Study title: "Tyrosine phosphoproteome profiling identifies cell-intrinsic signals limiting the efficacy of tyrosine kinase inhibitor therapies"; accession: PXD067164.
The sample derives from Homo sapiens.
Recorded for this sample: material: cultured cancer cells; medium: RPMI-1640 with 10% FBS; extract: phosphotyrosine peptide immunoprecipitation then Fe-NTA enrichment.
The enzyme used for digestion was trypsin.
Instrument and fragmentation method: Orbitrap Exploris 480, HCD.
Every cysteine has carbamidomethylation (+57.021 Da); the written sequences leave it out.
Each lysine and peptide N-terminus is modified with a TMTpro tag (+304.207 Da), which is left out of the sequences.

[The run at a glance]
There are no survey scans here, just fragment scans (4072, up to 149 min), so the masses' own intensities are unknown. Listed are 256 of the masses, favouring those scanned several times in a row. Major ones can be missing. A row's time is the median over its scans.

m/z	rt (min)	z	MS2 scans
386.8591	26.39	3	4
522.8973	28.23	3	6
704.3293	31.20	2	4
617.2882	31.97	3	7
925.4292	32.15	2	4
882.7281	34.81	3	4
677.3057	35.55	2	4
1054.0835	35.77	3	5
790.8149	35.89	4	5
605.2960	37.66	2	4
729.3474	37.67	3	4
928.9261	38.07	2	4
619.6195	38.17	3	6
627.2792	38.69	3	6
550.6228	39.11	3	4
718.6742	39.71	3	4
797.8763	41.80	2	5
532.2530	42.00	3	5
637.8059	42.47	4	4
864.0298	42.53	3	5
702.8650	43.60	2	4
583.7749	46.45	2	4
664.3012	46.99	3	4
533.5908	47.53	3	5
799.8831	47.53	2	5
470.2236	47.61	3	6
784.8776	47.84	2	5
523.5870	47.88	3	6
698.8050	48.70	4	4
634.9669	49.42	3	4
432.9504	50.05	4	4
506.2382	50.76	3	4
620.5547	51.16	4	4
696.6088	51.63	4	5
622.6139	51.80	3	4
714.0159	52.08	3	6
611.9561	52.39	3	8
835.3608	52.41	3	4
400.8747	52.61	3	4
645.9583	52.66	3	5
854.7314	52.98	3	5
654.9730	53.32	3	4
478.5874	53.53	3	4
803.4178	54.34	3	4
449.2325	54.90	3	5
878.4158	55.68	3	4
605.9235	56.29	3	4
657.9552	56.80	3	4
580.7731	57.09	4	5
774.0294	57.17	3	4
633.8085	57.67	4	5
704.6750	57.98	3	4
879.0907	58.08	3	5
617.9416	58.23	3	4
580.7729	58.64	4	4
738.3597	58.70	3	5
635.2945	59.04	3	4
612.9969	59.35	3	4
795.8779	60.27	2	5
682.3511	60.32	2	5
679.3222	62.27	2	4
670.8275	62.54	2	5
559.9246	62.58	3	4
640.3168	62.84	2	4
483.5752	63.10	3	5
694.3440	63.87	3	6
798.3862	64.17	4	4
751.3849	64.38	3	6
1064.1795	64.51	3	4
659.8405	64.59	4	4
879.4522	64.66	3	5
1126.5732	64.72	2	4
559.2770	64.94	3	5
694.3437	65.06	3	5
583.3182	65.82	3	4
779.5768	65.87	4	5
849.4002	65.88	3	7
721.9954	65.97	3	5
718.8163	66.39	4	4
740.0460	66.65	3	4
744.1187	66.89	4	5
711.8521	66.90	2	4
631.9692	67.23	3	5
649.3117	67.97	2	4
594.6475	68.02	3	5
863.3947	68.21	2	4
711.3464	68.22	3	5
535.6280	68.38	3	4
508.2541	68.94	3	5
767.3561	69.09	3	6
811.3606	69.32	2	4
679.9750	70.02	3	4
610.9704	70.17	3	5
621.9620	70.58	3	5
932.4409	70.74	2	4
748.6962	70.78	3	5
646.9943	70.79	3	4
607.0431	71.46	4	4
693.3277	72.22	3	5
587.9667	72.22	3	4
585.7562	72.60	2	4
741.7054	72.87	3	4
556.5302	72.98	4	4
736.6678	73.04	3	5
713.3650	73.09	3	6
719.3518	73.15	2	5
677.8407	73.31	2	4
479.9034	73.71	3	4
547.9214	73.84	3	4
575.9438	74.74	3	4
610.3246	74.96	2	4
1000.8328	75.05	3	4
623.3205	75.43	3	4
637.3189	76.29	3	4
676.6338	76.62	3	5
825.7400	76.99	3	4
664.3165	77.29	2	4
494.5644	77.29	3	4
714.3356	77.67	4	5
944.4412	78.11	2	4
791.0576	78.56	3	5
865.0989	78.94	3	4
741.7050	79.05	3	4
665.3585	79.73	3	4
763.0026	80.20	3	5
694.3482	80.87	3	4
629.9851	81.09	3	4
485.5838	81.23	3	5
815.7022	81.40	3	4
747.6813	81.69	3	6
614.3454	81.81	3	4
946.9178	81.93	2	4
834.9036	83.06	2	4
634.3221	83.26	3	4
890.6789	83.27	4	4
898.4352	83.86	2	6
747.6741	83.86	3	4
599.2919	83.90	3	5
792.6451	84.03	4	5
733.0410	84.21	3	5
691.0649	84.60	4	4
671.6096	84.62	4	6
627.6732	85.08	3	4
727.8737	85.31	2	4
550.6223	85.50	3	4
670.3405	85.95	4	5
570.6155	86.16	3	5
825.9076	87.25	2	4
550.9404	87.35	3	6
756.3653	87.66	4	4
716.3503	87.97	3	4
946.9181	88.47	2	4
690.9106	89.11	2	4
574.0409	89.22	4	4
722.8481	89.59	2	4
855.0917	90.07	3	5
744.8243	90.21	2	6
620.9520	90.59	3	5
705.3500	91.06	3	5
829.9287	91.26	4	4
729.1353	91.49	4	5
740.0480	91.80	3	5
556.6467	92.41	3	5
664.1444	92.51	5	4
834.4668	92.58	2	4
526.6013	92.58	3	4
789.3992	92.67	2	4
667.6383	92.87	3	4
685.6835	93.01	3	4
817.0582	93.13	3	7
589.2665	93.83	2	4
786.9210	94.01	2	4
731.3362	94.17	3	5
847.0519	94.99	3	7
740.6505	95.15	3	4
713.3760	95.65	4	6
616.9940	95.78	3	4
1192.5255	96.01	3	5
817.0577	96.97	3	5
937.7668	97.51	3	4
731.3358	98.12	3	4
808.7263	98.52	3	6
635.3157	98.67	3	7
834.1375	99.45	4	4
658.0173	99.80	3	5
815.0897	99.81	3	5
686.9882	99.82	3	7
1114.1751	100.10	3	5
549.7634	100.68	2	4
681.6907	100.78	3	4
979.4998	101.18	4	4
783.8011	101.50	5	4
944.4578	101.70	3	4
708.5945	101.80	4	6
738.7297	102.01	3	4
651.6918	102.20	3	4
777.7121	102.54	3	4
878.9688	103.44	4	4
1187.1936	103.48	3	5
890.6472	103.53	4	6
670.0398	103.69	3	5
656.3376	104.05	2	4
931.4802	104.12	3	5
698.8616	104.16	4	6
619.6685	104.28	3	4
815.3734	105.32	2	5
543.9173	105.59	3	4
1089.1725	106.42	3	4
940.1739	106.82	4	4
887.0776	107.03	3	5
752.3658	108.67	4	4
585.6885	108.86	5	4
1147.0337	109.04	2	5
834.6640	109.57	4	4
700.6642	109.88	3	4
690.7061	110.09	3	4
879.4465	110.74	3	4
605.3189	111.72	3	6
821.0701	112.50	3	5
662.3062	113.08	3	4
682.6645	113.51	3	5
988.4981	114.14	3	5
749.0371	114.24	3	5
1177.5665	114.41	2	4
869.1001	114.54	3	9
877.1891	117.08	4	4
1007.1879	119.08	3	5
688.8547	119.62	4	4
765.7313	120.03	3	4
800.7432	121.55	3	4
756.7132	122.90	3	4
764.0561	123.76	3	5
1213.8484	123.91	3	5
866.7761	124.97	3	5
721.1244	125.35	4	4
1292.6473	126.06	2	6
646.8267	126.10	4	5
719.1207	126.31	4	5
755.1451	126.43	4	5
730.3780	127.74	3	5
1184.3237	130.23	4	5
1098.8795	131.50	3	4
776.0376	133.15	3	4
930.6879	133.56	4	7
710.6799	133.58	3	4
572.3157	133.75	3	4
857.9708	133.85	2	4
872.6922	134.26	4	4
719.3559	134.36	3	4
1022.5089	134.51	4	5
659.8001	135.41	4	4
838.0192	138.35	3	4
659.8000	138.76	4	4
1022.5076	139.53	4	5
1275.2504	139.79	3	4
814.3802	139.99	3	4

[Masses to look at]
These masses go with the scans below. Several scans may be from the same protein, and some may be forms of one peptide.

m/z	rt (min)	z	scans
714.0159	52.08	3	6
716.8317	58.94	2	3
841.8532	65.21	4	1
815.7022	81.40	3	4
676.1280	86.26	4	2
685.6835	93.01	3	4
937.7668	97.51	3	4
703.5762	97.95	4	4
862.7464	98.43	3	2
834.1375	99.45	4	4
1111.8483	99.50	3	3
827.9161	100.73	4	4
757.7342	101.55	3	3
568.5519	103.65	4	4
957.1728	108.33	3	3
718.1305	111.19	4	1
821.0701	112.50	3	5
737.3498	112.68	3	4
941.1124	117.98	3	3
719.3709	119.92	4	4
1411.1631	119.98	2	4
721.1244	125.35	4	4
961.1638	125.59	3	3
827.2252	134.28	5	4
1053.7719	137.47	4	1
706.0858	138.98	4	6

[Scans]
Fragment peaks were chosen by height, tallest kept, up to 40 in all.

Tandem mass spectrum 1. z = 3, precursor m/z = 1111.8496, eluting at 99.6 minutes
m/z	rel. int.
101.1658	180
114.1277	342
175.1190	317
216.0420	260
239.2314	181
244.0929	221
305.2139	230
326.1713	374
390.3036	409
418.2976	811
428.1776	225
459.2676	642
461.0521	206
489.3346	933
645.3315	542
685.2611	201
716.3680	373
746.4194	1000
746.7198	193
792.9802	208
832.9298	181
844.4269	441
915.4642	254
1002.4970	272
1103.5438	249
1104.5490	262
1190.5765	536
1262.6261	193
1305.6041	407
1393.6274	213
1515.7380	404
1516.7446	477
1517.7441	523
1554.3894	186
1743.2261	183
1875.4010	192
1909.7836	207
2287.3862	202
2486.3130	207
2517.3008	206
Peptide candidates:
1. IAPCPSQDSLY[+79.9663]SDPLDSTSAQAGEGVQR (tentative)
2. IAPCPS[+79.9663]QDSLYSDPLDSTSAQAGEGVQR (tentative)
3. IAPCPSQDS[+79.9663]LYSDPLDSTSAQAGEGVQR (speculative)
The doubt is over which residue is modified.
Interpreted peaks, taking the likeliest candidate: 175.1190 (y1), 216.0420 (imm Y(ph)), 244.0929 (int. QD), 305.2139 (intact tag), 326.1713 (int. DPL), 390.3036 (a1), 418.2976 (b1), 428.1776 (int. PSQD), 459.2676 (y4), 489.3346 (b2), 645.3315 (y6), 685.2611 (int. PCPSQD), 716.3680 (y7), 746.4194 (b4), 844.4269 (y8), 915.4642 (y9), 1002.4970 (y10), 1103.5438 (y11), 1104.5490 (y11 13C), 1190.5765 (y12), 1305.6041 (y13), 1515.7380 (y15), 1516.7446 (y15 13C), 1517.7441 (y15 13C2)

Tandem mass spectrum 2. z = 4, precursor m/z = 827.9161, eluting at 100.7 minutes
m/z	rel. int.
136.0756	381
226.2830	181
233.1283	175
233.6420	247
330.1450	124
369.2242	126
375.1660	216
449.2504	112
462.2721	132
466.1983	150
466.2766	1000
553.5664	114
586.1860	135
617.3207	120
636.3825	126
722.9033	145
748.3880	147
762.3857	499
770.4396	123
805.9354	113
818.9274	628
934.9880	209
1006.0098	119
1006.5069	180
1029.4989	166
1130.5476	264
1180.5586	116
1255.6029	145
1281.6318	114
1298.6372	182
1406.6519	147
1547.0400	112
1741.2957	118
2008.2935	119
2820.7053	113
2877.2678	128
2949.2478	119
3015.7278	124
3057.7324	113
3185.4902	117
Peptide candidates:
1. VKEEGY[+79.9663]ELPYNPATDDYAVPPPR (good)
Interpreted peaks: 136.0756 (imm Y), 233.6420 (y4++), 369.2242 (y3), 375.1660 (int. PYN), 449.2504 (y4-NH3), 466.2766 (y4), 636.3825 (y6), 762.3857 (b7++), 818.9274 (b8++), 1006.0098 (b11++), 1006.5069 (b11++ 13C), 1029.4989 (y9), 1130.5476 (y10), 1255.6029 (b16++), 1298.6372 (y12)

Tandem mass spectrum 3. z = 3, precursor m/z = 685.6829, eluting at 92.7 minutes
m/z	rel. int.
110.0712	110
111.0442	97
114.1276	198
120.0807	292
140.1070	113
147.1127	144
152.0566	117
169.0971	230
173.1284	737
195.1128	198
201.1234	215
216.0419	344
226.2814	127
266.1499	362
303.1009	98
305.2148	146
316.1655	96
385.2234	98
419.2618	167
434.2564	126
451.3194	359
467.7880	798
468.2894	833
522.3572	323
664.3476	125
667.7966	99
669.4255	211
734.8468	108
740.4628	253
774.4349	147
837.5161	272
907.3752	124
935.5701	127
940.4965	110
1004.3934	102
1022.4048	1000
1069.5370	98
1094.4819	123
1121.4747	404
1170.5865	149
Peptide candidates:
1. EETY[+79.9663]DVPPAFAK (firm)
Interpreted peaks: 120.0807 (imm F), 169.0971 (int. PA), 195.1128 (int. PP), 216.0419 (imm Y(ph)), 266.1499 (int. PPA), 305.2148 (intact tag), 316.1655 (int. PAF), 419.2618 (y5++), 434.2564 (b1), 451.3194 (y1), 467.7880 (y6++), 468.2894 (y6++ 13C), 522.3572 (y2), 664.3476 (b3), 669.4255 (y3), 740.4628 (y4), 837.5161 (y5), 907.3752 (b4), 1004.3934 (b5-H2O), 1022.4048 (b5), 1121.4747 (b6)

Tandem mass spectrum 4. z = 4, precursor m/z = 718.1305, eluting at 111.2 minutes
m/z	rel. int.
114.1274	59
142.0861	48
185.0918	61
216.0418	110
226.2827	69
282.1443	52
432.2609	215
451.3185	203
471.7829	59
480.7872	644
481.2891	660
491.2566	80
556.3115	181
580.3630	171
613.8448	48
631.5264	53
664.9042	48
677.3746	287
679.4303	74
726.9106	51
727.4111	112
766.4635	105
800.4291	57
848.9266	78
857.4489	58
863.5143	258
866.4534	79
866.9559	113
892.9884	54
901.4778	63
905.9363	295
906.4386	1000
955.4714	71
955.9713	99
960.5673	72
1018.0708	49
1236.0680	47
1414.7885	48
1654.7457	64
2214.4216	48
Peptide candidates:
1. GPNGRDPLLEVY[+79.9663]DVPPSVEK (firm)
Interpreted peaks: 185.0918 (int. PS), 216.0418 (imm Y(ph)), 282.1443 (int. PPS), 432.2609 (y5++), 451.3185 (y1), 471.7829 (y6-H2O++), 480.7872 (y6++), 481.2891 (y6++ 13C), 491.2566 (b7-NH3++), 556.3115 (b8++), 580.3630 (y2), 677.3746 (b10++), 679.4303 (y3), 726.9106 (b11++), 766.4635 (y4), 863.5143 (y5), 901.4778 (b6), 905.9363 (b13++), 955.4714 (b14++), 955.9713 (b14++ 13C), 960.5673 (y6)

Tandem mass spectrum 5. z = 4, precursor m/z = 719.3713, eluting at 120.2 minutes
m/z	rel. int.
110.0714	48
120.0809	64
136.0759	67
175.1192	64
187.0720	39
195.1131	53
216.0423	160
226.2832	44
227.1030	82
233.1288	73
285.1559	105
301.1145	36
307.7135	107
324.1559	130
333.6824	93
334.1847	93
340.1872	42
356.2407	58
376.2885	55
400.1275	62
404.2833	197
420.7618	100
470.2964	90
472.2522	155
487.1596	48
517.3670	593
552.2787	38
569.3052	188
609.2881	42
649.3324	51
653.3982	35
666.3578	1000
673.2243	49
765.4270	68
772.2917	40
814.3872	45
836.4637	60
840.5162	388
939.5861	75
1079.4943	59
Peptide candidates:
1. VLPPEVADGGVVDSGVY[+79.9663]AVPPPAER (good)
Interpreted peaks: 136.0759 (imm Y), 175.1192 (y1), 187.0720 (int. AD), 195.1131 (int. PP), 216.0423 (imm Y(ph)), 227.1030 (int. PE), 285.1559 (y5++), 301.1145 (int. ADGG), 324.1559 (int. PPE), 333.6824 (y6++), 376.2885 (a1), 400.1275 (int. GVY[+79.9663]), 404.2833 (b1), 472.2522 (y4), 487.1596 (int. SGVY[+79.9663]), 517.3670 (b2), 552.2787 (y5-NH3), 569.3052 (y5), 609.2881 (y11-H2O++), 649.3324 (y6-NH3), 666.3578 (y6), 765.4270 (y7), 836.4637 (y8), 840.5162 (b5), 939.5861 (b6), 1079.4943 (y9)

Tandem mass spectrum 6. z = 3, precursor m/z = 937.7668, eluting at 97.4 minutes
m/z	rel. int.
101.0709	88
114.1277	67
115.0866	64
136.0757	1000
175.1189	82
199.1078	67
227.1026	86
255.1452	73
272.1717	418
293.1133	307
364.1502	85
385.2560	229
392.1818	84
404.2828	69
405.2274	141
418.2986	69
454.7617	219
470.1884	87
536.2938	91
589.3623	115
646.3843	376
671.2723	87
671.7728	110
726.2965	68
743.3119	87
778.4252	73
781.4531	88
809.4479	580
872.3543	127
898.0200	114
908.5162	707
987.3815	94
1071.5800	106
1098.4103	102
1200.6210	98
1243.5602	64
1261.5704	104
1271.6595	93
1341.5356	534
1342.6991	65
Peptide candidates:
1. VGQGYVYEAAQPEQDEY[+79.9663]DIPR (firm)
Interpreted peaks: 101.0709 (imm Q), 136.0757 (imm Y), 175.1189 (y1), 199.1078 (int. PE-CO), 227.1026 (int. PE), 255.1452 (y2-NH3), 272.1717 (y2), 293.1133 (int. YE), 364.1502 (int. YEA), 385.2560 (y3), 392.1818 (int. VYE), 404.2828 (b1), 470.1884 (int. PEQD), 589.3623 (b3), 646.3843 (b4), 671.2723 (y10++), 671.7728 (y10++ 13C), 743.3119 (y5), 781.4531 (a5), 809.4479 (b5), 872.3543 (y6), 908.5162 (b6), 987.3815 (y7), 1071.5800 (b7), 1098.4103 (y8-NH3), 1200.6210 (b8), 1271.6595 (b9), 1341.5356 (y10), 1342.6991 (b10)

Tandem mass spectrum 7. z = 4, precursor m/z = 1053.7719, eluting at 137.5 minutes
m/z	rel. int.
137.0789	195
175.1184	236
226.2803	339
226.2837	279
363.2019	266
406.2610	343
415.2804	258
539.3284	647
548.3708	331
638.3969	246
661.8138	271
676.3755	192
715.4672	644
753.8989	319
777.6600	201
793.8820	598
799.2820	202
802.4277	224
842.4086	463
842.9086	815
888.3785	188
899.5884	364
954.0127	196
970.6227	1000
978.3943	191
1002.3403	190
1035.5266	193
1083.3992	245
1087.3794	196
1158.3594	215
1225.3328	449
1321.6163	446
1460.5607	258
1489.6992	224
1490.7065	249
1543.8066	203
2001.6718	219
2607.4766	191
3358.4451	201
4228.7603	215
Peptide candidates:
1. TPLVLAAPPPDSPPAEDVY[+79.9663]DVPPPAPDLY[+79.9663]DVPPGLR (tentative)
2. TPLVLAAPPPDS[+79.9663]PPAEDVYDVPPPAPDLY[+79.9663]DVPPGLR (tentative)
The doubt is over which residue is modified.
Interpreted peaks, taking the likeliest candidate: 175.1184 (y1), 363.2019 (int. APPP), 406.2610 (b1), 539.3284 (y5), 638.3969 (y6), 715.4672 (b4), 793.8820 (y14++), 842.4086 (y15++), 842.9086 (y15++ 13C), 899.5884 (b6), 970.6227 (b7), 1321.6163 (y11), 1489.6992 (y13), 1490.7065 (y13 13C)

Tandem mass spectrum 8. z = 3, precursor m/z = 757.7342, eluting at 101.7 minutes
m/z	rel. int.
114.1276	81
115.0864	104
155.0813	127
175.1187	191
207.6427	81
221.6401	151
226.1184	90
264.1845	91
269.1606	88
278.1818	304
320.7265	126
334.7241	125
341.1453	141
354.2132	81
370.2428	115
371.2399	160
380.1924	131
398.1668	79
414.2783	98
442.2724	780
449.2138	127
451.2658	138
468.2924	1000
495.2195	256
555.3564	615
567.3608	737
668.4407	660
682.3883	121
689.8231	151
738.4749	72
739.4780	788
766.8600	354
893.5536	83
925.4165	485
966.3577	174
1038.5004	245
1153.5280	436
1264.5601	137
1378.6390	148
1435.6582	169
Peptide candidates:
1. HLLAPGPQDIY[+79.9663]DVPPVR (firm)
Interpreted peaks: 155.0813 (int. PG), 175.1187 (y1), 221.6401 (b1++), 226.1184 (int. PQ), 278.1818 (b2++), 334.7241 (b3++), 341.1453 (int. PQD), 354.2132 (y3-NH3), 370.2428 (b4++), 371.2399 (y3), 380.1924 (int. PGPQ), 398.1668 (int. GPQD), 414.2783 (a1), 442.2724 (b1), 451.2658 (y4-NH3), 468.2924 (y4), 495.2195 (int. PGPQD), 555.3564 (b2), 567.3608 (y5), 668.4407 (b3), 682.3883 (y6), 689.8231 (y11++), 739.4780 (b4), 766.8600 (y13++), 893.5536 (b6), 925.4165 (y7), 1038.5004 (y8), 1153.5280 (y9), 1264.5601 (y10-NH3), 1378.6390 (y11), 1435.6582 (y12)

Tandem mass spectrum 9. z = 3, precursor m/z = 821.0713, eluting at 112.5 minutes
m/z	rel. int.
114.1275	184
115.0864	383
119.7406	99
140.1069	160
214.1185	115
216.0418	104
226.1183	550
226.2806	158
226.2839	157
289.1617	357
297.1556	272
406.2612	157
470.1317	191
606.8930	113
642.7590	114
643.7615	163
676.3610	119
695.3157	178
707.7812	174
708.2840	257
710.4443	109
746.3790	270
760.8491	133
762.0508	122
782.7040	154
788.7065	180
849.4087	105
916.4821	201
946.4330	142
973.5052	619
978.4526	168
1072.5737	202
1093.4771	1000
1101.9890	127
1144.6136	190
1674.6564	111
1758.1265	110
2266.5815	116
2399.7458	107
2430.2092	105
Peptide candidates:
1. TVTY[+79.9663]EDPQAVGGLASALDNR (good)
Interpreted peaks: 214.1185 (int. VGG), 216.0418 (imm Y(ph)), 289.1617 (y2), 297.1556 (int. PQA), 406.2612 (b1), 746.3790 (y7), 849.4087 (b4), 916.4821 (y9), 973.5052 (y10), 978.4526 (b5), 1072.5737 (y11), 1093.4771 (b6)

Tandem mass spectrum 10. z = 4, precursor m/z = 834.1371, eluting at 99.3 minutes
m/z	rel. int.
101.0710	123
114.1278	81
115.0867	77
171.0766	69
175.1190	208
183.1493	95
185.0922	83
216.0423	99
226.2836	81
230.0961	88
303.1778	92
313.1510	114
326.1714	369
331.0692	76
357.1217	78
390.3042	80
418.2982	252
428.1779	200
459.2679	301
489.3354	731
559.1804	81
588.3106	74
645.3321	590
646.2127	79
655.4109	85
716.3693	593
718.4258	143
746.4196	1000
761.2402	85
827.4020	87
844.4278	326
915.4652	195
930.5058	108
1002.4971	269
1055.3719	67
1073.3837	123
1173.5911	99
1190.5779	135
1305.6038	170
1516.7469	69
Peptide candidates:
1. IAPCPSQDSLY[+79.9663]SDPLDSTSAQAGEGVQR (tentative)
2. IAPCPSQDS[+79.9663]LYSDPLDSTSAQAGEGVQR (speculative)
3. IAPCPSQDSLYS[+79.9663]DPLDSTSAQAGEGVQR (speculative)
The doubt is over which residue is modified.
Interpreted peaks, taking the likeliest candidate: 101.0710 (imm Q), 175.1190 (y1), 185.0922 (int. PS), 216.0423 (imm Y(ph)), 303.1778 (y2), 313.1510 (int. PSQ), 326.1714 (int. DPL), 331.0692 (int. Y[+79.9663]S), 357.1217 (int. LY[+79.9663]), 390.3042 (a1), 418.2982 (b1), 428.1779 (int. PSQD), 459.2679 (y4), 489.3354 (b2), 559.1804 (int. DSLY[+79.9663]), 588.3106 (y5), 645.3321 (y6), 716.3693 (y7), 718.4258 (a4), 746.4196 (b4), 827.4020 (y8-NH3), 844.4278 (y8), 915.4652 (y9), 930.5058 (b6), 1002.4971 (y10), 1173.5911 (b8), 1190.5779 (y12), 1305.6038 (y13)

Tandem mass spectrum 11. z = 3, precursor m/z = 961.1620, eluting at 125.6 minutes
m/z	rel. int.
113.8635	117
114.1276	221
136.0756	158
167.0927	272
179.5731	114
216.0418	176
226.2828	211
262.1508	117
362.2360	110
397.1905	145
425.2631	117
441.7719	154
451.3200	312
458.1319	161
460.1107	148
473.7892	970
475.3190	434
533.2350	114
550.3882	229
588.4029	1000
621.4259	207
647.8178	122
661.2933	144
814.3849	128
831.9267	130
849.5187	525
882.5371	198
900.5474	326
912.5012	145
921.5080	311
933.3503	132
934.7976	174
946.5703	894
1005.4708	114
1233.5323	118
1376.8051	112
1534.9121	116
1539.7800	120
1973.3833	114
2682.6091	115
Peptide candidates:
1. GLLPSQY[+79.9663]GQEVYDTPPMAVK (fair)
2. GLLPSQYGQEVY[+79.9663]DTPPMAVK (speculative)
3. GLLPSQYGQEVYDT[+79.9663]PPMAVK (speculative)
The doubt is over which residue is modified.
Interpreted peaks, taking the likeliest candidate: 136.0756 (imm Y), 216.0418 (imm Y(ph)), 362.2360 (b1), 397.1905 (int. PPMA), 425.2631 (y5++), 451.3200 (y1), 473.7892 (y6++), 475.3190 (b2), 550.3882 (y2), 588.4029 (b3), 621.4259 (y3), 849.5187 (y5), 882.5371 (b6-H2O), 900.5474 (b6), 946.5703 (y6)

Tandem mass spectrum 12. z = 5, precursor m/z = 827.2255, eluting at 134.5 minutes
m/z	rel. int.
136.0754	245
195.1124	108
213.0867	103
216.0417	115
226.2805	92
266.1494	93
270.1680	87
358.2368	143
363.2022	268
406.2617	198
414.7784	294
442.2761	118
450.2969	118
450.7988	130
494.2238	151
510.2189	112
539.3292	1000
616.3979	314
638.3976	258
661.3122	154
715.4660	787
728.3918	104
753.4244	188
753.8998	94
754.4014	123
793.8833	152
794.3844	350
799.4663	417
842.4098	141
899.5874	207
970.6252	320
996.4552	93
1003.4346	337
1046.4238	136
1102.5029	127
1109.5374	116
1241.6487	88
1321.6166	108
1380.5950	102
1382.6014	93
Peptide candidates:
1. TPLVLAAPPPDSPPAEDVYDVPPPAPDLY[+79.9663]DVPPGLR (good)
Interpreted peaks: 136.0754 (imm Y), 195.1124 (int. PP), 213.0867 (int. PD), 216.0417 (imm Y(ph)), 266.1494 (int. APP), 270.1680 (y5++), 363.2022 (int. APPP), 406.2617 (b1), 442.2761 (y4), 494.2238 (int. PPPDS), 510.2189 (int. PPAED), 539.3292 (y5), 616.3979 (b3), 638.3976 (y6), 661.3122 (y11++), 715.4660 (b4), 753.4244 (y7), 793.8833 (y14++), 842.4098 (y15++), 899.5874 (b6), 970.6252 (b7), 996.4552 (y8), 1109.5374 (y9), 1321.6166 (y11)

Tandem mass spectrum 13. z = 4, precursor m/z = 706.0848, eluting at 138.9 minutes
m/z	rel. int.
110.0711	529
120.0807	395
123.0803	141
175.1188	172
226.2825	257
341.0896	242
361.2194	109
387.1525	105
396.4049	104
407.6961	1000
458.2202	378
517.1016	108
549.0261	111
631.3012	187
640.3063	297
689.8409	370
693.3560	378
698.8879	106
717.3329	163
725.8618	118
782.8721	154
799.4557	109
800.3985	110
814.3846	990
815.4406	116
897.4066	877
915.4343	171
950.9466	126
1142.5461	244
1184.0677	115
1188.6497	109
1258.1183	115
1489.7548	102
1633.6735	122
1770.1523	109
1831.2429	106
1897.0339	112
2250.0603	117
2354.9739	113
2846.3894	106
Peptide candidates:
1. LCDFGSASHVADNDITPY[+79.9663]LVSR (firm)
Interpreted peaks: 110.0711 (imm H), 120.0807 (imm F), 175.1188 (y1), 341.0896 (int. PY[+79.9663]), 361.2194 (y3), 407.6961 (y6++), 458.2202 (y7++), 631.3012 (b9-H2O++), 640.3063 (b9++), 689.8409 (b10++), 693.3560 (b3), 717.3329 (y5), 782.8721 (b12++), 814.3846 (y6), 897.4066 (b14++), 915.4343 (y7), 1142.5461 (b8)

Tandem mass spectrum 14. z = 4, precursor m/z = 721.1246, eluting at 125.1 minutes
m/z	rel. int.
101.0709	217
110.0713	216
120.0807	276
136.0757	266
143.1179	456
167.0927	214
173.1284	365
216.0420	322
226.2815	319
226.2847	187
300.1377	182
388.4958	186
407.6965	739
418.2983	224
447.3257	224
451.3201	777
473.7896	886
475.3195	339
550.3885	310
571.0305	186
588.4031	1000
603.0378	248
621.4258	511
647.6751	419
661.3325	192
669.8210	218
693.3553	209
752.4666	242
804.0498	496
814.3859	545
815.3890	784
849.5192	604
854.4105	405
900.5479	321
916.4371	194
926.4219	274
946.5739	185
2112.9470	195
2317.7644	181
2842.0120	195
Peptide candidates:
1. GLLPSQY[+79.9663]GQEVYDTPPMAVK (tentative)
2. GLLPSQYGQEVY[+79.9663]DTPPMAVK (speculative)
The doubt is over which residue is modified.
Interpreted peaks, taking the likeliest candidate: 101.0709 (imm Q), 136.0757 (imm Y), 216.0420 (imm Y(ph)), 300.1377 (int. PMA), 447.3257 (a2), 451.3201 (y1), 473.7896 (y6++), 475.3195 (b2), 550.3885 (y2), 588.4031 (b3), 621.4258 (y3), 752.4666 (y4), 849.5192 (y5), 900.5479 (b6), 946.5739 (y6)

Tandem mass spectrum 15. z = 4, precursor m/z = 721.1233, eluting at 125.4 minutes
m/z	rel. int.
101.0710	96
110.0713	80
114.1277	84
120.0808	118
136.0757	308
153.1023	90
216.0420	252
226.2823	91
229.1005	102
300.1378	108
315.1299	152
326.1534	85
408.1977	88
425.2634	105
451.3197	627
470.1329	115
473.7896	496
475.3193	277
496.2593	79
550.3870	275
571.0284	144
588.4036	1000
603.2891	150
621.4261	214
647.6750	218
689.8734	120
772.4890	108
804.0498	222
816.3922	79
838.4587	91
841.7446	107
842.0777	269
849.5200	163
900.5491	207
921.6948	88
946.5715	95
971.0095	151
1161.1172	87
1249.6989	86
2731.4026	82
Peptide candidates:
1. GLLPSQY[+79.9663]GQEVYDTPPMAVK (tentative)
2. GLLPSQYGQEVY[+79.9663]DTPPMAVK (speculative)
The doubt is over which residue is modified.
Interpreted peaks, taking the likeliest candidate: 101.0710 (imm Q), 136.0757 (imm Y), 216.0420 (imm Y(ph)), 229.1005 (int. PM), 300.1378 (int. PMA), 315.1299 (int. GQE), 326.1534 (int. PPM), 425.2634 (y5++), 451.3197 (y1), 473.7896 (y6++), 475.3193 (b2), 496.2593 (int. PPMAV), 550.3870 (y2), 588.4036 (b3), 621.4261 (y3), 772.4890 (b5), 849.5200 (y5), 900.5491 (b6), 946.5715 (y6)

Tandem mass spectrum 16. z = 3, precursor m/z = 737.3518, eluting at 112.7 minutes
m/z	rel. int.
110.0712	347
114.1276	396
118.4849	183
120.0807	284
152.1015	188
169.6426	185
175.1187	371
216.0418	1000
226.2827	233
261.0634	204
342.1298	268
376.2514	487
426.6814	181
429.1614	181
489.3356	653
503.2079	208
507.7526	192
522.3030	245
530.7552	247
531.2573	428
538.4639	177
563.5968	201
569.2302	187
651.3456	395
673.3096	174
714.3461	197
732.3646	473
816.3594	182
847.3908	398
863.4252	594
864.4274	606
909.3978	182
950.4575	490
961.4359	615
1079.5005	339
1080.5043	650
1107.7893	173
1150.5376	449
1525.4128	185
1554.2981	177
Peptide candidates:
1. ALY[+79.9663]DNVAESPDELSFR (firm)
Interpreted peaks: 120.0807 (imm F), 175.1187 (y1), 216.0418 (imm Y(ph)), 342.1298 (int. PDE), 376.2514 (b1), 429.1614 (int. ESPD), 489.3356 (b2), 522.3030 (y4), 651.3456 (y5), 732.3646 (b3), 847.3908 (b4), 863.4252 (y7), 864.4274 (y7 13C), 950.4575 (y8), 961.4359 (b5), 1079.5005 (y9), 1150.5376 (y10)

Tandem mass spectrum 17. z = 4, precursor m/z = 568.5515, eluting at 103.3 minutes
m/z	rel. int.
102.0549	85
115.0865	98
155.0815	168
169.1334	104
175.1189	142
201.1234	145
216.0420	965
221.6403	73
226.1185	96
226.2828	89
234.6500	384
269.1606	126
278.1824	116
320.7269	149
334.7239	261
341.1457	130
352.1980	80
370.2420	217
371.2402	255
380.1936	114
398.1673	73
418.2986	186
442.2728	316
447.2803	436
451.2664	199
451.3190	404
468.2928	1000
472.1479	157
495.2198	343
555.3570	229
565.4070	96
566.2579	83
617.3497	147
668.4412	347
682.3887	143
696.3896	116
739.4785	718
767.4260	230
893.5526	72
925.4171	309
The same neutral mass as scan 8, in a different charge state, but 2 min later. Shared peaks include that scan's b4, b4++, b6, y1, y3, y4, y6 and y7.
Peptide candidates:
1. HLLAPGPQDIY[+79.9663]DVPPVR (firm)
Interpreted peaks: 155.0815 (int. PG), 175.1189 (y1), 216.0420 (imm Y(ph)), 221.6403 (b1++), 226.1185 (int. PQ), 234.6500 (y4++), 278.1824 (b2++), 334.7239 (b3++), 341.1457 (int. PQD), 370.2420 (b4++), 371.2402 (y3), 380.1936 (int. PGPQ), 398.1673 (int. GPQD), 442.2728 (b1), 447.2803 (b6++), 451.2664 (y4-NH3), 468.2928 (y4), 472.1479 (int. DIY[+79.9663]), 495.2198 (int. PGPQD), 555.3570 (b2), 617.3497 (b9++), 668.4412 (b3), 682.3887 (y6), 739.4785 (b4), 893.5526 (b6), 925.4171 (y7)

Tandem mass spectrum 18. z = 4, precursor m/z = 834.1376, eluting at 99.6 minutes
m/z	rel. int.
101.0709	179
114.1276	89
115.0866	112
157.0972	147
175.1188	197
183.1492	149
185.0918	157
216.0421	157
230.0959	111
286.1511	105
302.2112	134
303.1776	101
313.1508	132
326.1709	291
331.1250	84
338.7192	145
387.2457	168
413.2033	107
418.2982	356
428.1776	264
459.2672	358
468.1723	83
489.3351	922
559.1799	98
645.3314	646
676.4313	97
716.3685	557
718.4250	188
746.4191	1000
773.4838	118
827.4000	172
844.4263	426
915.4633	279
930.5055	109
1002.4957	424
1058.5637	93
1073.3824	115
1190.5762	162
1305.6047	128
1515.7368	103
Peptide candidates:
1. IAPCPSQDSLY[+79.9663]SDPLDSTSAQAGEGVQR (tentative)
2. IAPCPSQDS[+79.9663]LYSDPLDSTSAQAGEGVQR (tentative)
3. IAPCPSQDSLYS[+79.9663]DPLDSTSAQAGEGVQR (speculative)
The doubt is over which residue is modified.
Interpreted peaks, taking the likeliest candidate: 101.0709 (imm Q), 157.0972 (int. GV), 175.1188 (y1), 185.0918 (int. PS), 216.0421 (imm Y(ph)), 286.1511 (y2-NH3), 303.1776 (y2), 313.1508 (int. PSQ), 326.1709 (int. DPL), 331.1250 (int. SQD), 413.2033 (int. SDPL), 418.2982 (b1), 428.1776 (int. PSQD), 459.2672 (y4), 489.3351 (b2), 559.1799 (int. DSLY[+79.9663]), 645.3314 (y6), 716.3685 (y7), 718.4250 (a4), 746.4191 (b4), 827.4000 (y8-NH3), 844.4263 (y8), 915.4633 (y9), 930.5055 (b6), 1002.4957 (y10), 1058.5637 (b7), 1190.5762 (y12), 1305.6047 (y13), 1515.7368 (y15)

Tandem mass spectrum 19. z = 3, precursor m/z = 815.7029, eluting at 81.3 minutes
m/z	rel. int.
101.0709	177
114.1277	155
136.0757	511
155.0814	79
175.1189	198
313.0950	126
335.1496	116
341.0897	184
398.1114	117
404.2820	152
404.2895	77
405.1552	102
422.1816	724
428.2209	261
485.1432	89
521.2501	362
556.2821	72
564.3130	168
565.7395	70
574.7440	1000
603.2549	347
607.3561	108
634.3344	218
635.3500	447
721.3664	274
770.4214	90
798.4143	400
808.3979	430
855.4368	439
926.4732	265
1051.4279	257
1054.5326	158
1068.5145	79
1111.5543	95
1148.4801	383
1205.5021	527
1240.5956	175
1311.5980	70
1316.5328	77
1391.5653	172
Peptide candidates:
1. VCAYGAQGEGPY[+79.9663]SSLVSCR (firm)
Interpreted peaks: 101.0709 (imm Q), 136.0757 (imm Y), 155.0814 (int. GP), 175.1189 (y1), 313.0950 (int. PY[+79.9663]-CO), 335.1496 (y2), 341.0897 (int. PY[+79.9663]), 398.1114 (int. GPY[+79.9663]), 404.2820 (b1), 405.1552 (y3-NH3), 422.1816 (y3), 485.1432 (int. GPY[+79.9663]S), 521.2501 (y4), 564.3130 (b2), 565.7395 (y9-H2O++), 574.7440 (y9++), 603.2549 (y10++), 607.3561 (a3), 634.3344 (y5), 635.3500 (b3), 721.3664 (y6), 770.4214 (a4), 798.4143 (b4), 808.3979 (y7), 855.4368 (b5), 926.4732 (b6), 1051.4279 (y8), 1054.5326 (b7), 1111.5543 (b8), 1148.4801 (y9), 1205.5021 (y10), 1240.5956 (b9), 1316.5328 (y11-H2O), 1391.5653 (y12)

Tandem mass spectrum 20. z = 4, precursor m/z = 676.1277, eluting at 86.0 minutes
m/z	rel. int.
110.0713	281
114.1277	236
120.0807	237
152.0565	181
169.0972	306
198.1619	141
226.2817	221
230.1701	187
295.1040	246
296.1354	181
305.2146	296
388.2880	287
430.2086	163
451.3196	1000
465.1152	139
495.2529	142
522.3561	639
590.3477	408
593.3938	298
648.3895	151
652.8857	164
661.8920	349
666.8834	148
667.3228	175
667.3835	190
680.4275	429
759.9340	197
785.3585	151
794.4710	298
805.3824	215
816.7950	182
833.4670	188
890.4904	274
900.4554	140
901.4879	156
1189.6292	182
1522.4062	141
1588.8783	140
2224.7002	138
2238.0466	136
Peptide candidates:
1. VY[+79.9663]GTIKPAFNQNSAAK (firm)
Interpreted peaks: 120.0807 (imm F), 169.0972 (int. PA), 305.2146 (intact tag), 430.2086 (int. PAFN), 451.3196 (y1), 522.3561 (y2), 593.3938 (y3), 666.8834 (b6-H2O++), 667.3835 (b6-H2O++ 13C), 680.4275 (y4), 759.9340 (b8++), 794.4710 (y5), 805.3824 (b4), 833.4670 (b9++), 890.4904 (b10++), 900.4554 (b5-H2O)

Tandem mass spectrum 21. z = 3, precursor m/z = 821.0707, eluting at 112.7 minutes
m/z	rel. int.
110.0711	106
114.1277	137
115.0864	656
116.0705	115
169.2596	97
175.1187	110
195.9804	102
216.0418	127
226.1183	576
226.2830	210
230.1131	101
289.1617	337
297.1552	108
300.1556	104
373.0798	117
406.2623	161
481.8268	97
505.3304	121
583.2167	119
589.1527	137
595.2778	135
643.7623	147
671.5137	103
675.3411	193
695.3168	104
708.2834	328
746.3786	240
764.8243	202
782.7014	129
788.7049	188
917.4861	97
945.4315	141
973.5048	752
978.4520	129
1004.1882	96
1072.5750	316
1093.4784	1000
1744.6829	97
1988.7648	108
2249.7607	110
The same precursor as scan 9 and at about the same time. Shared peaks include scan 9's b1, b5, b6, y2, y7, y10 and y11.
Peptide candidates:
1. TVTY[+79.9663]EDPQAVGGLASALDNR (firm)
Interpreted peaks: 175.1187 (y1), 216.0418 (imm Y(ph)), 226.1183 (int. PQ), 230.1131 (int. ASA), 289.1617 (y2), 297.1552 (int. PQA), 300.1556 (int. ALD), 373.0798 (int. Y[+79.9663]E), 406.2623 (b1), 505.3304 (b2), 589.1527 (int. TY[+79.9663]ED), 675.3411 (y6), 746.3786 (y7), 973.5048 (y10), 978.4520 (b5), 1072.5750 (y11), 1093.4784 (b6)

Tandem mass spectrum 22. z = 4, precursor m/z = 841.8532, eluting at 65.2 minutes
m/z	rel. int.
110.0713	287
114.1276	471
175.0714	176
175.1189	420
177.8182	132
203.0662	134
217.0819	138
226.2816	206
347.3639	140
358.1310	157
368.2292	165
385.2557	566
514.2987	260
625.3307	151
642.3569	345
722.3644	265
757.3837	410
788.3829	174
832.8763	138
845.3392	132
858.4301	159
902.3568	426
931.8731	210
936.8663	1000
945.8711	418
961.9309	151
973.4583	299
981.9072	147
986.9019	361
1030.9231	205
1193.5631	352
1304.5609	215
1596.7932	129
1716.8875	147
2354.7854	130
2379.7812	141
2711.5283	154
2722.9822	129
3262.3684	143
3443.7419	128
Peptide candidates:
1. SQSDLDDQHDY[+79.9663]DSVASDEDTDQEPLR (good)
Interpreted peaks: 110.0713 (imm H), 175.0714 (int. SD-CO), 175.1189 (y1), 203.0662 (int. SD), 217.0819 (int. DT), 368.2292 (y3-NH3), 385.2557 (y3), 514.2987 (y4), 625.3307 (y5-NH3), 642.3569 (y5), 722.3644 (b4), 757.3837 (y6), 858.4301 (y7), 902.3568 (b12++), 936.8663 (b13-H2O++), 945.8711 (b13++), 973.4583 (y8), 1030.9231 (b15++), 1193.5631 (b8), 1304.5609 (y11)

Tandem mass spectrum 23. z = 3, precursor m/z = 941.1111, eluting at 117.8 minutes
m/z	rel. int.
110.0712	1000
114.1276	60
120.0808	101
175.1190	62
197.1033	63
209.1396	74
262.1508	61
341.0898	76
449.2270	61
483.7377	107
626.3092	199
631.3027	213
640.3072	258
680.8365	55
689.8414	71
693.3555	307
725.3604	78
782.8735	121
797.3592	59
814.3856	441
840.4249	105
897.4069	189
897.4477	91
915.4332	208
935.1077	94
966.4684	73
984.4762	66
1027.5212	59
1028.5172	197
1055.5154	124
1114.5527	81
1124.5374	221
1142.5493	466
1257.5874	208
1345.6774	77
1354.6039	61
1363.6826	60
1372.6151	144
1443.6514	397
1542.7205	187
The same neutral mass as scan 13, at another charge, but 21 min earlier. Recurring here: that scan's b8, b9++, b10++, b12++, b14++, y1, y6 and y7.
Peptide candidates:
1. LCDFGSASHVADNDITPY[+79.9663]LVSR (firm)
Interpreted peaks: 110.0712 (imm H), 120.0808 (imm F), 175.1190 (y1), 262.1508 (y2), 341.0898 (int. PY[+79.9663]), 631.3027 (b9-H2O++), 640.3072 (b9++), 680.8365 (b10-H2O++), 689.8414 (b10++), 693.3555 (b3), 725.3604 (b11++), 782.8735 (b12++), 797.3592 (y6-NH3), 814.3856 (y6), 840.4249 (b4), 897.4069 (b14++), 897.4477 (b5), 915.4332 (y7), 935.1077 (precursor-H2O+++), 966.4684 (b6-H2O), 984.4762 (b6), 1027.5212 (a7), 1028.5172 (y8), 1055.5154 (b7), 1114.5527 (a8), 1124.5374 (b8-H2O), 1142.5493 (b8), 1257.5874 (y10), 1354.6039 (y11-H2O), 1372.6151 (y11), 1443.6514 (y12), 1542.7205 (y13)

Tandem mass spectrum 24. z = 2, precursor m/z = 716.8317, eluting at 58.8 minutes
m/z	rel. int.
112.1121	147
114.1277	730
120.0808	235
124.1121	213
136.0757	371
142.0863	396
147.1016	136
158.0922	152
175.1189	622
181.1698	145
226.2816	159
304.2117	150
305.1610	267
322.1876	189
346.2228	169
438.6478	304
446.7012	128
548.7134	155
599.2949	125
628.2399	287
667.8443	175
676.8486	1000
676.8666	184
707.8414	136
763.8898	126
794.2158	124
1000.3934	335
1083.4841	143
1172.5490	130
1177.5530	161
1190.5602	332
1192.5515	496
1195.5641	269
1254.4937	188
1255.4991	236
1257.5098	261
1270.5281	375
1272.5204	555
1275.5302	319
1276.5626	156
Peptide candidates:
1. QGTY[+79.9663]GGYFR (good)
Interpreted peaks: 120.0808 (imm F), 136.0757 (imm Y), 158.0922 (y1-NH3), 175.1189 (y1), 305.1610 (y2-NH3), 322.1876 (y2), 599.2949 (y5), 667.8443 (precursor-H3PO4++), 707.8414 (precursor-H2O++), 1000.3934 (y8)

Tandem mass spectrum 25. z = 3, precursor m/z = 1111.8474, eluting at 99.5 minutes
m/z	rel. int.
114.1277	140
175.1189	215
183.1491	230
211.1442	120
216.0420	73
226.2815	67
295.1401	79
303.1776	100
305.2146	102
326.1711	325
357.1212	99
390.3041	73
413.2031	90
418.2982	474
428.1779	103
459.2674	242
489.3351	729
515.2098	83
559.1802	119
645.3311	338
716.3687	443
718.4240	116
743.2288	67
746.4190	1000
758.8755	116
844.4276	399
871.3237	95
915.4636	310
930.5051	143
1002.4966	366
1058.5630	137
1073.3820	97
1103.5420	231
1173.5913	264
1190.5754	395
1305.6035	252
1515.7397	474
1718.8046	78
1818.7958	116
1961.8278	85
Peptide candidates:
1. IAPCPSQDSLY[+79.9663]SDPLDSTSAQAGEGVQR (fair)
2. IAPCPSQDS[+79.9663]LYSDPLDSTSAQAGEGVQR (speculative)
3. IAPCPSQDSLYS[+79.9663]DPLDSTSAQAGEGVQR (speculative)
The doubt is over which residue is modified.
Interpreted peaks, taking the likeliest candidate: 175.1189 (y1), 183.1491 (int. PL-CO), 211.1442 (int. PL), 216.0420 (imm Y(ph)), 303.1776 (y2), 305.2146 (intact tag), 326.1711 (int. DPL), 357.1212 (int. LY[+79.9663]), 390.3041 (a1), 413.2031 (int. SDPL), 418.2982 (b1), 428.1779 (int. PSQD), 459.2674 (y4), 489.3351 (b2), 515.2098 (int. PSQDS), 559.1802 (int. DSLY[+79.9663]), 645.3311 (y6), 716.3687 (y7), 718.4240 (a4), 746.4190 (b4), 844.4276 (y8), 915.4636 (y9), 930.5051 (b6), 1002.4966 (y10), 1058.5630 (b7), 1103.5420 (y11), 1173.5913 (b8), 1190.5754 (y12), 1305.6035 (y13), 1515.7397 (y15), 1818.7958 (b13)

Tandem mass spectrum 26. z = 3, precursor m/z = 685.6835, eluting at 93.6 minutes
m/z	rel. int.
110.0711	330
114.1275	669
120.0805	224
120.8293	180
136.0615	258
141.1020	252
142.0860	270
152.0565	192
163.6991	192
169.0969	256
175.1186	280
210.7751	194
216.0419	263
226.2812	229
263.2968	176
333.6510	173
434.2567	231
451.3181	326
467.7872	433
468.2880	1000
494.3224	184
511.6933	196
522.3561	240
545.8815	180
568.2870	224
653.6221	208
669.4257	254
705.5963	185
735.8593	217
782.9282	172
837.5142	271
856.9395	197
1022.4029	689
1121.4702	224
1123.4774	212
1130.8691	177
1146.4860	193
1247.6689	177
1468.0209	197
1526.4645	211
The same precursor as scan 3. The peaks in common include scan 3's b1, b5, b6, y1, y2, y3, y5 and y6++.
Peptide candidates:
1. EETY[+79.9663]DVPPAFAK (firm)
Interpreted peaks: 120.0805 (imm F), 216.0419 (imm Y(ph)), 434.2567 (b1), 451.3181 (y1), 467.7872 (y6++), 522.3561 (y2), 669.4257 (y3), 837.5142 (y5), 1022.4029 (b5), 1121.4702 (b6)

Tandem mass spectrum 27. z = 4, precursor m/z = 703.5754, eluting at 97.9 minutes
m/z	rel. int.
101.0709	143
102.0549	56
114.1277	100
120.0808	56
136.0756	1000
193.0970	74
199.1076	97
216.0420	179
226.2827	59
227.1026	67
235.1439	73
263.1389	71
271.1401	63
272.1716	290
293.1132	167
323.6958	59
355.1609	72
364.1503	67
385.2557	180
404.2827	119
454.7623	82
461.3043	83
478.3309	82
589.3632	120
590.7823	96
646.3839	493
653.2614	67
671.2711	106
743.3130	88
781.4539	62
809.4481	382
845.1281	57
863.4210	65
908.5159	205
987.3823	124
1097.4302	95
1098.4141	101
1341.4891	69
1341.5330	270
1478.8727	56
Same neutral mass as scan 6, at another charge. Recurring here: that scan's b5, b6, y2, y3, y5, y7, y10 and y10++.
Peptide candidates:
1. VGQGYVYEAAQPEQDEY[+79.9663]DIPR (firm)
Interpreted peaks: 101.0709 (imm Q), 102.0549 (imm E), 136.0756 (imm Y), 199.1076 (int. PE-CO), 216.0420 (imm Y(ph)), 227.1026 (int. PE), 235.1439 (int. YV-CO), 263.1389 (int. YV), 271.1401 (int. AAQ), 272.1716 (y2), 293.1132 (int. YE), 355.1609 (int. QPE), 364.1503 (int. YEA), 385.2557 (y3), 404.2827 (b1), 461.3043 (b2), 589.3632 (b3), 646.3839 (b4), 671.2711 (y10++), 743.3130 (y5), 781.4539 (a5), 809.4481 (b5), 908.5159 (b6), 987.3823 (y7), 1097.4302 (y8-H2O), 1098.4141 (y8-NH3), 1341.5330 (y10)

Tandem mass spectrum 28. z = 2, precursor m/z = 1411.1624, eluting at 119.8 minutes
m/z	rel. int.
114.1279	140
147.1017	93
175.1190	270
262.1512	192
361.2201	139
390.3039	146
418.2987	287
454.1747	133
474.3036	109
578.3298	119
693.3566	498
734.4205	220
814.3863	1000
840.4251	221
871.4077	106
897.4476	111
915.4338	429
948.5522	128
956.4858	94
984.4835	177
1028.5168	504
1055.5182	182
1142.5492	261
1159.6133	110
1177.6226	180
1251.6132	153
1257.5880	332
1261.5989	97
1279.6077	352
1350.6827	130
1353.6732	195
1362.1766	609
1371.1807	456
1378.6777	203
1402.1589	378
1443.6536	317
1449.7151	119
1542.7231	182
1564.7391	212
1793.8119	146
The same neutral mass as scan 13, at another charge, but 19 min earlier. Shared peaks include scan 13's b3, b8, y1, y3, y6 and y7.
Peptide candidates:
1. LCDFGSASHVADNDITPY[+79.9663]LVSR (firm)
Interpreted peaks: 175.1190 (y1), 262.1512 (y2), 361.2201 (y3), 390.3039 (a1), 418.2987 (b1), 454.1747 (int. PY[+79.9663]L), 474.3036 (y4), 578.3298 (b2), 693.3566 (b3), 814.3863 (y6), 840.4251 (b4), 897.4476 (b5), 915.4338 (y7), 956.4858 (a6), 984.4835 (b6), 1028.5168 (y8), 1055.5182 (b7), 1142.5492 (b8), 1251.6132 (a9), 1257.5880 (y10), 1261.5989 (b9-H2O), 1279.6077 (b9), 1350.6827 (a10), 1362.1766 (precursor-H3PO4++), 1378.6777 (b10), 1402.1589 (precursor-H2O++), 1443.6536 (y12), 1449.7151 (b11), 1542.7231 (y13), 1564.7391 (b12), 1793.8119 (b14)

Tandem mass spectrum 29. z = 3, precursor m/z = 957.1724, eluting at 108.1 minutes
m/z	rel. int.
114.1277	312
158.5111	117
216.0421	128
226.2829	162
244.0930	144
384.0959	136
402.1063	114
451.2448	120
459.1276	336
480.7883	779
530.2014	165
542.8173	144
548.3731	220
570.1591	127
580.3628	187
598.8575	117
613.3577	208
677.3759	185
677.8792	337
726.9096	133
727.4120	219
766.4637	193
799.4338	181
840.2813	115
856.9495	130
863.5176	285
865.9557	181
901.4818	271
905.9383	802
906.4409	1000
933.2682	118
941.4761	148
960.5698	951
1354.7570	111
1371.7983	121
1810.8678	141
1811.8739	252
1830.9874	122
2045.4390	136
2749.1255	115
The same neutral mass as scan 4, in a different charge state, but 3 min earlier. Recurring here: scan 4's b10++, b11++, b13++, y2, y4, y5, y6 and y6++.
Peptide candidates:
1. GPNGRDPLLEVY[+79.9663]DVPPSVEK (good)
Interpreted peaks: 216.0421 (imm Y(ph)), 451.2448 (b6++), 480.7883 (y6++), 580.3628 (y2), 677.3759 (b10++), 726.9096 (b11++), 727.4120 (b11++ 13C), 766.4637 (y4), 863.5176 (y5), 901.4818 (b6), 905.9383 (b13++), 906.4409 (b13++ 13C), 960.5698 (y6), 1810.8678 (b13), 1811.8739 (b13 13C)

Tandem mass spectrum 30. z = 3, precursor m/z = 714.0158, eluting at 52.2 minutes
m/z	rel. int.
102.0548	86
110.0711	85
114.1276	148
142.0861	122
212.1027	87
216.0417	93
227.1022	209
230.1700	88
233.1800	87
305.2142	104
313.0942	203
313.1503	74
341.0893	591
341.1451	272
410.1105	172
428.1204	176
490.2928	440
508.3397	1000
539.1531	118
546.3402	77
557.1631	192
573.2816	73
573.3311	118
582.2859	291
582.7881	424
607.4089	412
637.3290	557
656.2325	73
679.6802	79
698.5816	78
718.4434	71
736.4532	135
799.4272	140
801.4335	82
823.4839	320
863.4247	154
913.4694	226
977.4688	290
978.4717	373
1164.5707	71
Peptide candidates:
1. GQM[+15.9949]PENPY[+79.9663]SEVGK (firm)
Interpreted peaks: 102.0548 (imm E), 212.1027 (int. NP), 216.0417 (imm Y(ph)), 227.1022 (int. PE), 305.2142 (intact tag), 313.0942 (int. PY[+79.9663]-CO), 341.0893 (int. PY[+79.9663]), 341.1451 (int. PEN), 410.1105 (int. PY[+79.9663]S-H2O), 428.1204 (int. PY[+79.9663]S), 490.2928 (b2), 508.3397 (y2), 557.1631 (int. PY[+79.9663]SE), 573.2816 (y7-H2O++), 573.3311 (b3-CH4SO), 582.2859 (y7++), 607.4089 (y3), 637.3290 (b3), 656.2325 (int. PY[+79.9663]SEV), 718.4434 (y4-H2O), 736.4532 (y4), 799.4272 (b5-CH4SO), 823.4839 (y5), 863.4247 (b5), 913.4694 (b6-CH4SO), 977.4688 (b6)

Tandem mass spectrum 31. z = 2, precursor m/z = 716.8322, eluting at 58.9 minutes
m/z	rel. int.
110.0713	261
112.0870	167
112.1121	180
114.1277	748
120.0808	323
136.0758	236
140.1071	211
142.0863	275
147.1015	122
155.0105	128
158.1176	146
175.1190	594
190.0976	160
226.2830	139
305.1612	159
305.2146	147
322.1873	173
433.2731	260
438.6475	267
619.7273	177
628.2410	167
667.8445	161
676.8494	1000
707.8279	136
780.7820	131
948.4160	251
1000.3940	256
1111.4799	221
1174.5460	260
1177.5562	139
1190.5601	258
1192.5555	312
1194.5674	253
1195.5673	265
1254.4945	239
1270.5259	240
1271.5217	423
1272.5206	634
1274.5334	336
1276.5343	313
Same precursor as scan 24 and at about the same time. Shared peaks include scan 24's y1, y2 and y8.
Peptide candidates:
1. QGTY[+79.9663]GGYFR (good)
Interpreted peaks: 112.0870 (imm R-NH3), 120.0808 (imm F), 136.0758 (imm Y), 175.1190 (y1), 305.1612 (y2-NH3), 305.2146 (intact tag), 322.1873 (y2), 433.2731 (b1), 667.8445 (precursor-H3PO4++), 707.8279 (precursor-H2O++), 948.4160 (b6), 1000.3940 (y8), 1111.4799 (b7)

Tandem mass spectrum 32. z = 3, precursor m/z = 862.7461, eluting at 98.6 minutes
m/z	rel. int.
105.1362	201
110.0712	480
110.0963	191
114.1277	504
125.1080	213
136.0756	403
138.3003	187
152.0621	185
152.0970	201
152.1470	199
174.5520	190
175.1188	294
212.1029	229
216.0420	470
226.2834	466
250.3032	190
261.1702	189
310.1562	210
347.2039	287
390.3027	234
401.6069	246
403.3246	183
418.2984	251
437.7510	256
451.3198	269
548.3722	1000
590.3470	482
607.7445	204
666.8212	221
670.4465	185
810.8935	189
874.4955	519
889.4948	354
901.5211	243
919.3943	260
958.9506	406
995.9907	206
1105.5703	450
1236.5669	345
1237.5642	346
Peptide candidates:
1. LQDLDTDYGSGY[+79.9663]PNDPK (tentative)
2. LQDLDTDY[+79.9663]GSGYPNDPK (speculative)
The doubt is over which residue is modified.
Interpreted peaks, taking the likeliest candidate: 136.0756 (imm Y), 216.0420 (imm Y(ph)), 390.3027 (a1), 418.2984 (b1), 437.7510 (y5++), 451.3198 (y1), 548.3722 (y2), 874.4955 (y5), 889.4948 (b5), 1105.5703 (b7)

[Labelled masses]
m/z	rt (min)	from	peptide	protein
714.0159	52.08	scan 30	GQM[+15.9949]PENPY[+79.9663]SEVGK	SHANK2
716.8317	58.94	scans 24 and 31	QGTY[+79.9663]GGYFR	EIF3CL (or a close relative)
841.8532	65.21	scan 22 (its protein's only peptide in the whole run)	SQSDLDDQHDY[+79.9663]DSVASDEDTDQEPLR	GIT1 (rests on one peptide)
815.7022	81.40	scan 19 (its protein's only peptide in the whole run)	VCAYGAQGEGPY[+79.9663]SSLVSCR	ITGB4 (rests on one peptide)
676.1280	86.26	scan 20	VY[+79.9663]GTIKPAFNQNSAAK	SHANK2
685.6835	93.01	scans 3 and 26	EETY[+79.9663]DVPPAFAK	BCAR1
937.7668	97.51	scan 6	VGQGYVYEAAQPEQDEY[+79.9663]DIPR	BCAR1
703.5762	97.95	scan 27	VGQGYVYEAAQPEQDEY[+79.9663]DIPR	BCAR1
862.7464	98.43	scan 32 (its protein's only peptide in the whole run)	LQDLDTDYGSGY[+79.9663]PNDPK (site uncertain)	RNASEH2A (rests on one peptide)
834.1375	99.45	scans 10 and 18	IAPCPSQDSLY[+79.9663]SDPLDSTSAQAGEGVQR (site uncertain)	DOK1
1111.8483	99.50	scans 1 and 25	IAPCPSQDSLY[+79.9663]SDPLDSTSAQAGEGVQR (site uncertain)	DOK1
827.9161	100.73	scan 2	VKEEGY[+79.9663]ELPYNPATDDYAVPPPR	DOK1
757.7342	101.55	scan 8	HLLAPGPQDIY[+79.9663]DVPPVR	BCAR1
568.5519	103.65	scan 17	HLLAPGPQDIY[+79.9663]DVPPVR	BCAR1
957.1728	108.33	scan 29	GPNGRDPLLEVY[+79.9663]DVPPSVEK	BCAR1
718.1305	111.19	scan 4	GPNGRDPLLEVY[+79.9663]DVPPSVEK	BCAR1
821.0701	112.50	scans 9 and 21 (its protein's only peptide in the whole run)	TVTY[+79.9663]EDPQAVGGLASALDNR	TOM1L2 (rests on one peptide)
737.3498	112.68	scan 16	ALY[+79.9663]DNVAESPDELSFR	BCAR1
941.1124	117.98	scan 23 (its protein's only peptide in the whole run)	LCDFGSASHVADNDITPY[+79.9663]LVSR	PRP4K (rests on one peptide)
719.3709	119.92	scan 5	VLPPEVADGGVVDSGVY[+79.9663]AVPPPAER	BCAR1
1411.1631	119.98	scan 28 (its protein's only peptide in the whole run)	LCDFGSASHVADNDITPY[+79.9663]LVSR	PRP4K (rests on one peptide)
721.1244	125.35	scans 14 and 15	GLLPSQY[+79.9663]GQEVYDTPPMAVK (site uncertain)	BCAR1
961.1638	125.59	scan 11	GLLPSQY[+79.9663]GQEVYDTPPMAVK (site uncertain)	BCAR1
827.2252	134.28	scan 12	TPLVLAAPPPDSPPAEDVYDVPPPAPDLY[+79.9663]DVPPGLR	BCAR1
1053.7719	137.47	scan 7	TPLVLAAPPPDSPPAEDVY[+79.9663]DVPPPAPDLY[+79.9663]DVPPGLR (site uncertain)	BCAR1
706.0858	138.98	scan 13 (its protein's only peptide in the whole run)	LCDFGSASHVADNDITPY[+79.9663]LVSR	PRP4K (rests on one peptide)

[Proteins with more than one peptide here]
- Scans 1, 2, 10, 18 and 25: 2 peptides of Docking protein 1 (DOK1, Q99704). These scans cover residues 305-332 and 393-415 of its 481 residues.
- Scans 3, 4, 5, 6, 7, 8, 11, 12, 14, 15, 16, 17, 26, 27 and 29: 8 peptides of Breast cancer anti-estrogen resistance protein 1 (BCAR1, P56945). These scans cover residues 10-25, 218-295, 324-335, 344-379 and 394-418 of its 870 residues.
- Scans 20 and 30: 2 peptides of SH3 and multiple ankyrin repeat domains protein 2 (SHANK2, Q9UPX8). These scans cover residues 916-931 and 982-994 of its 1849 residues.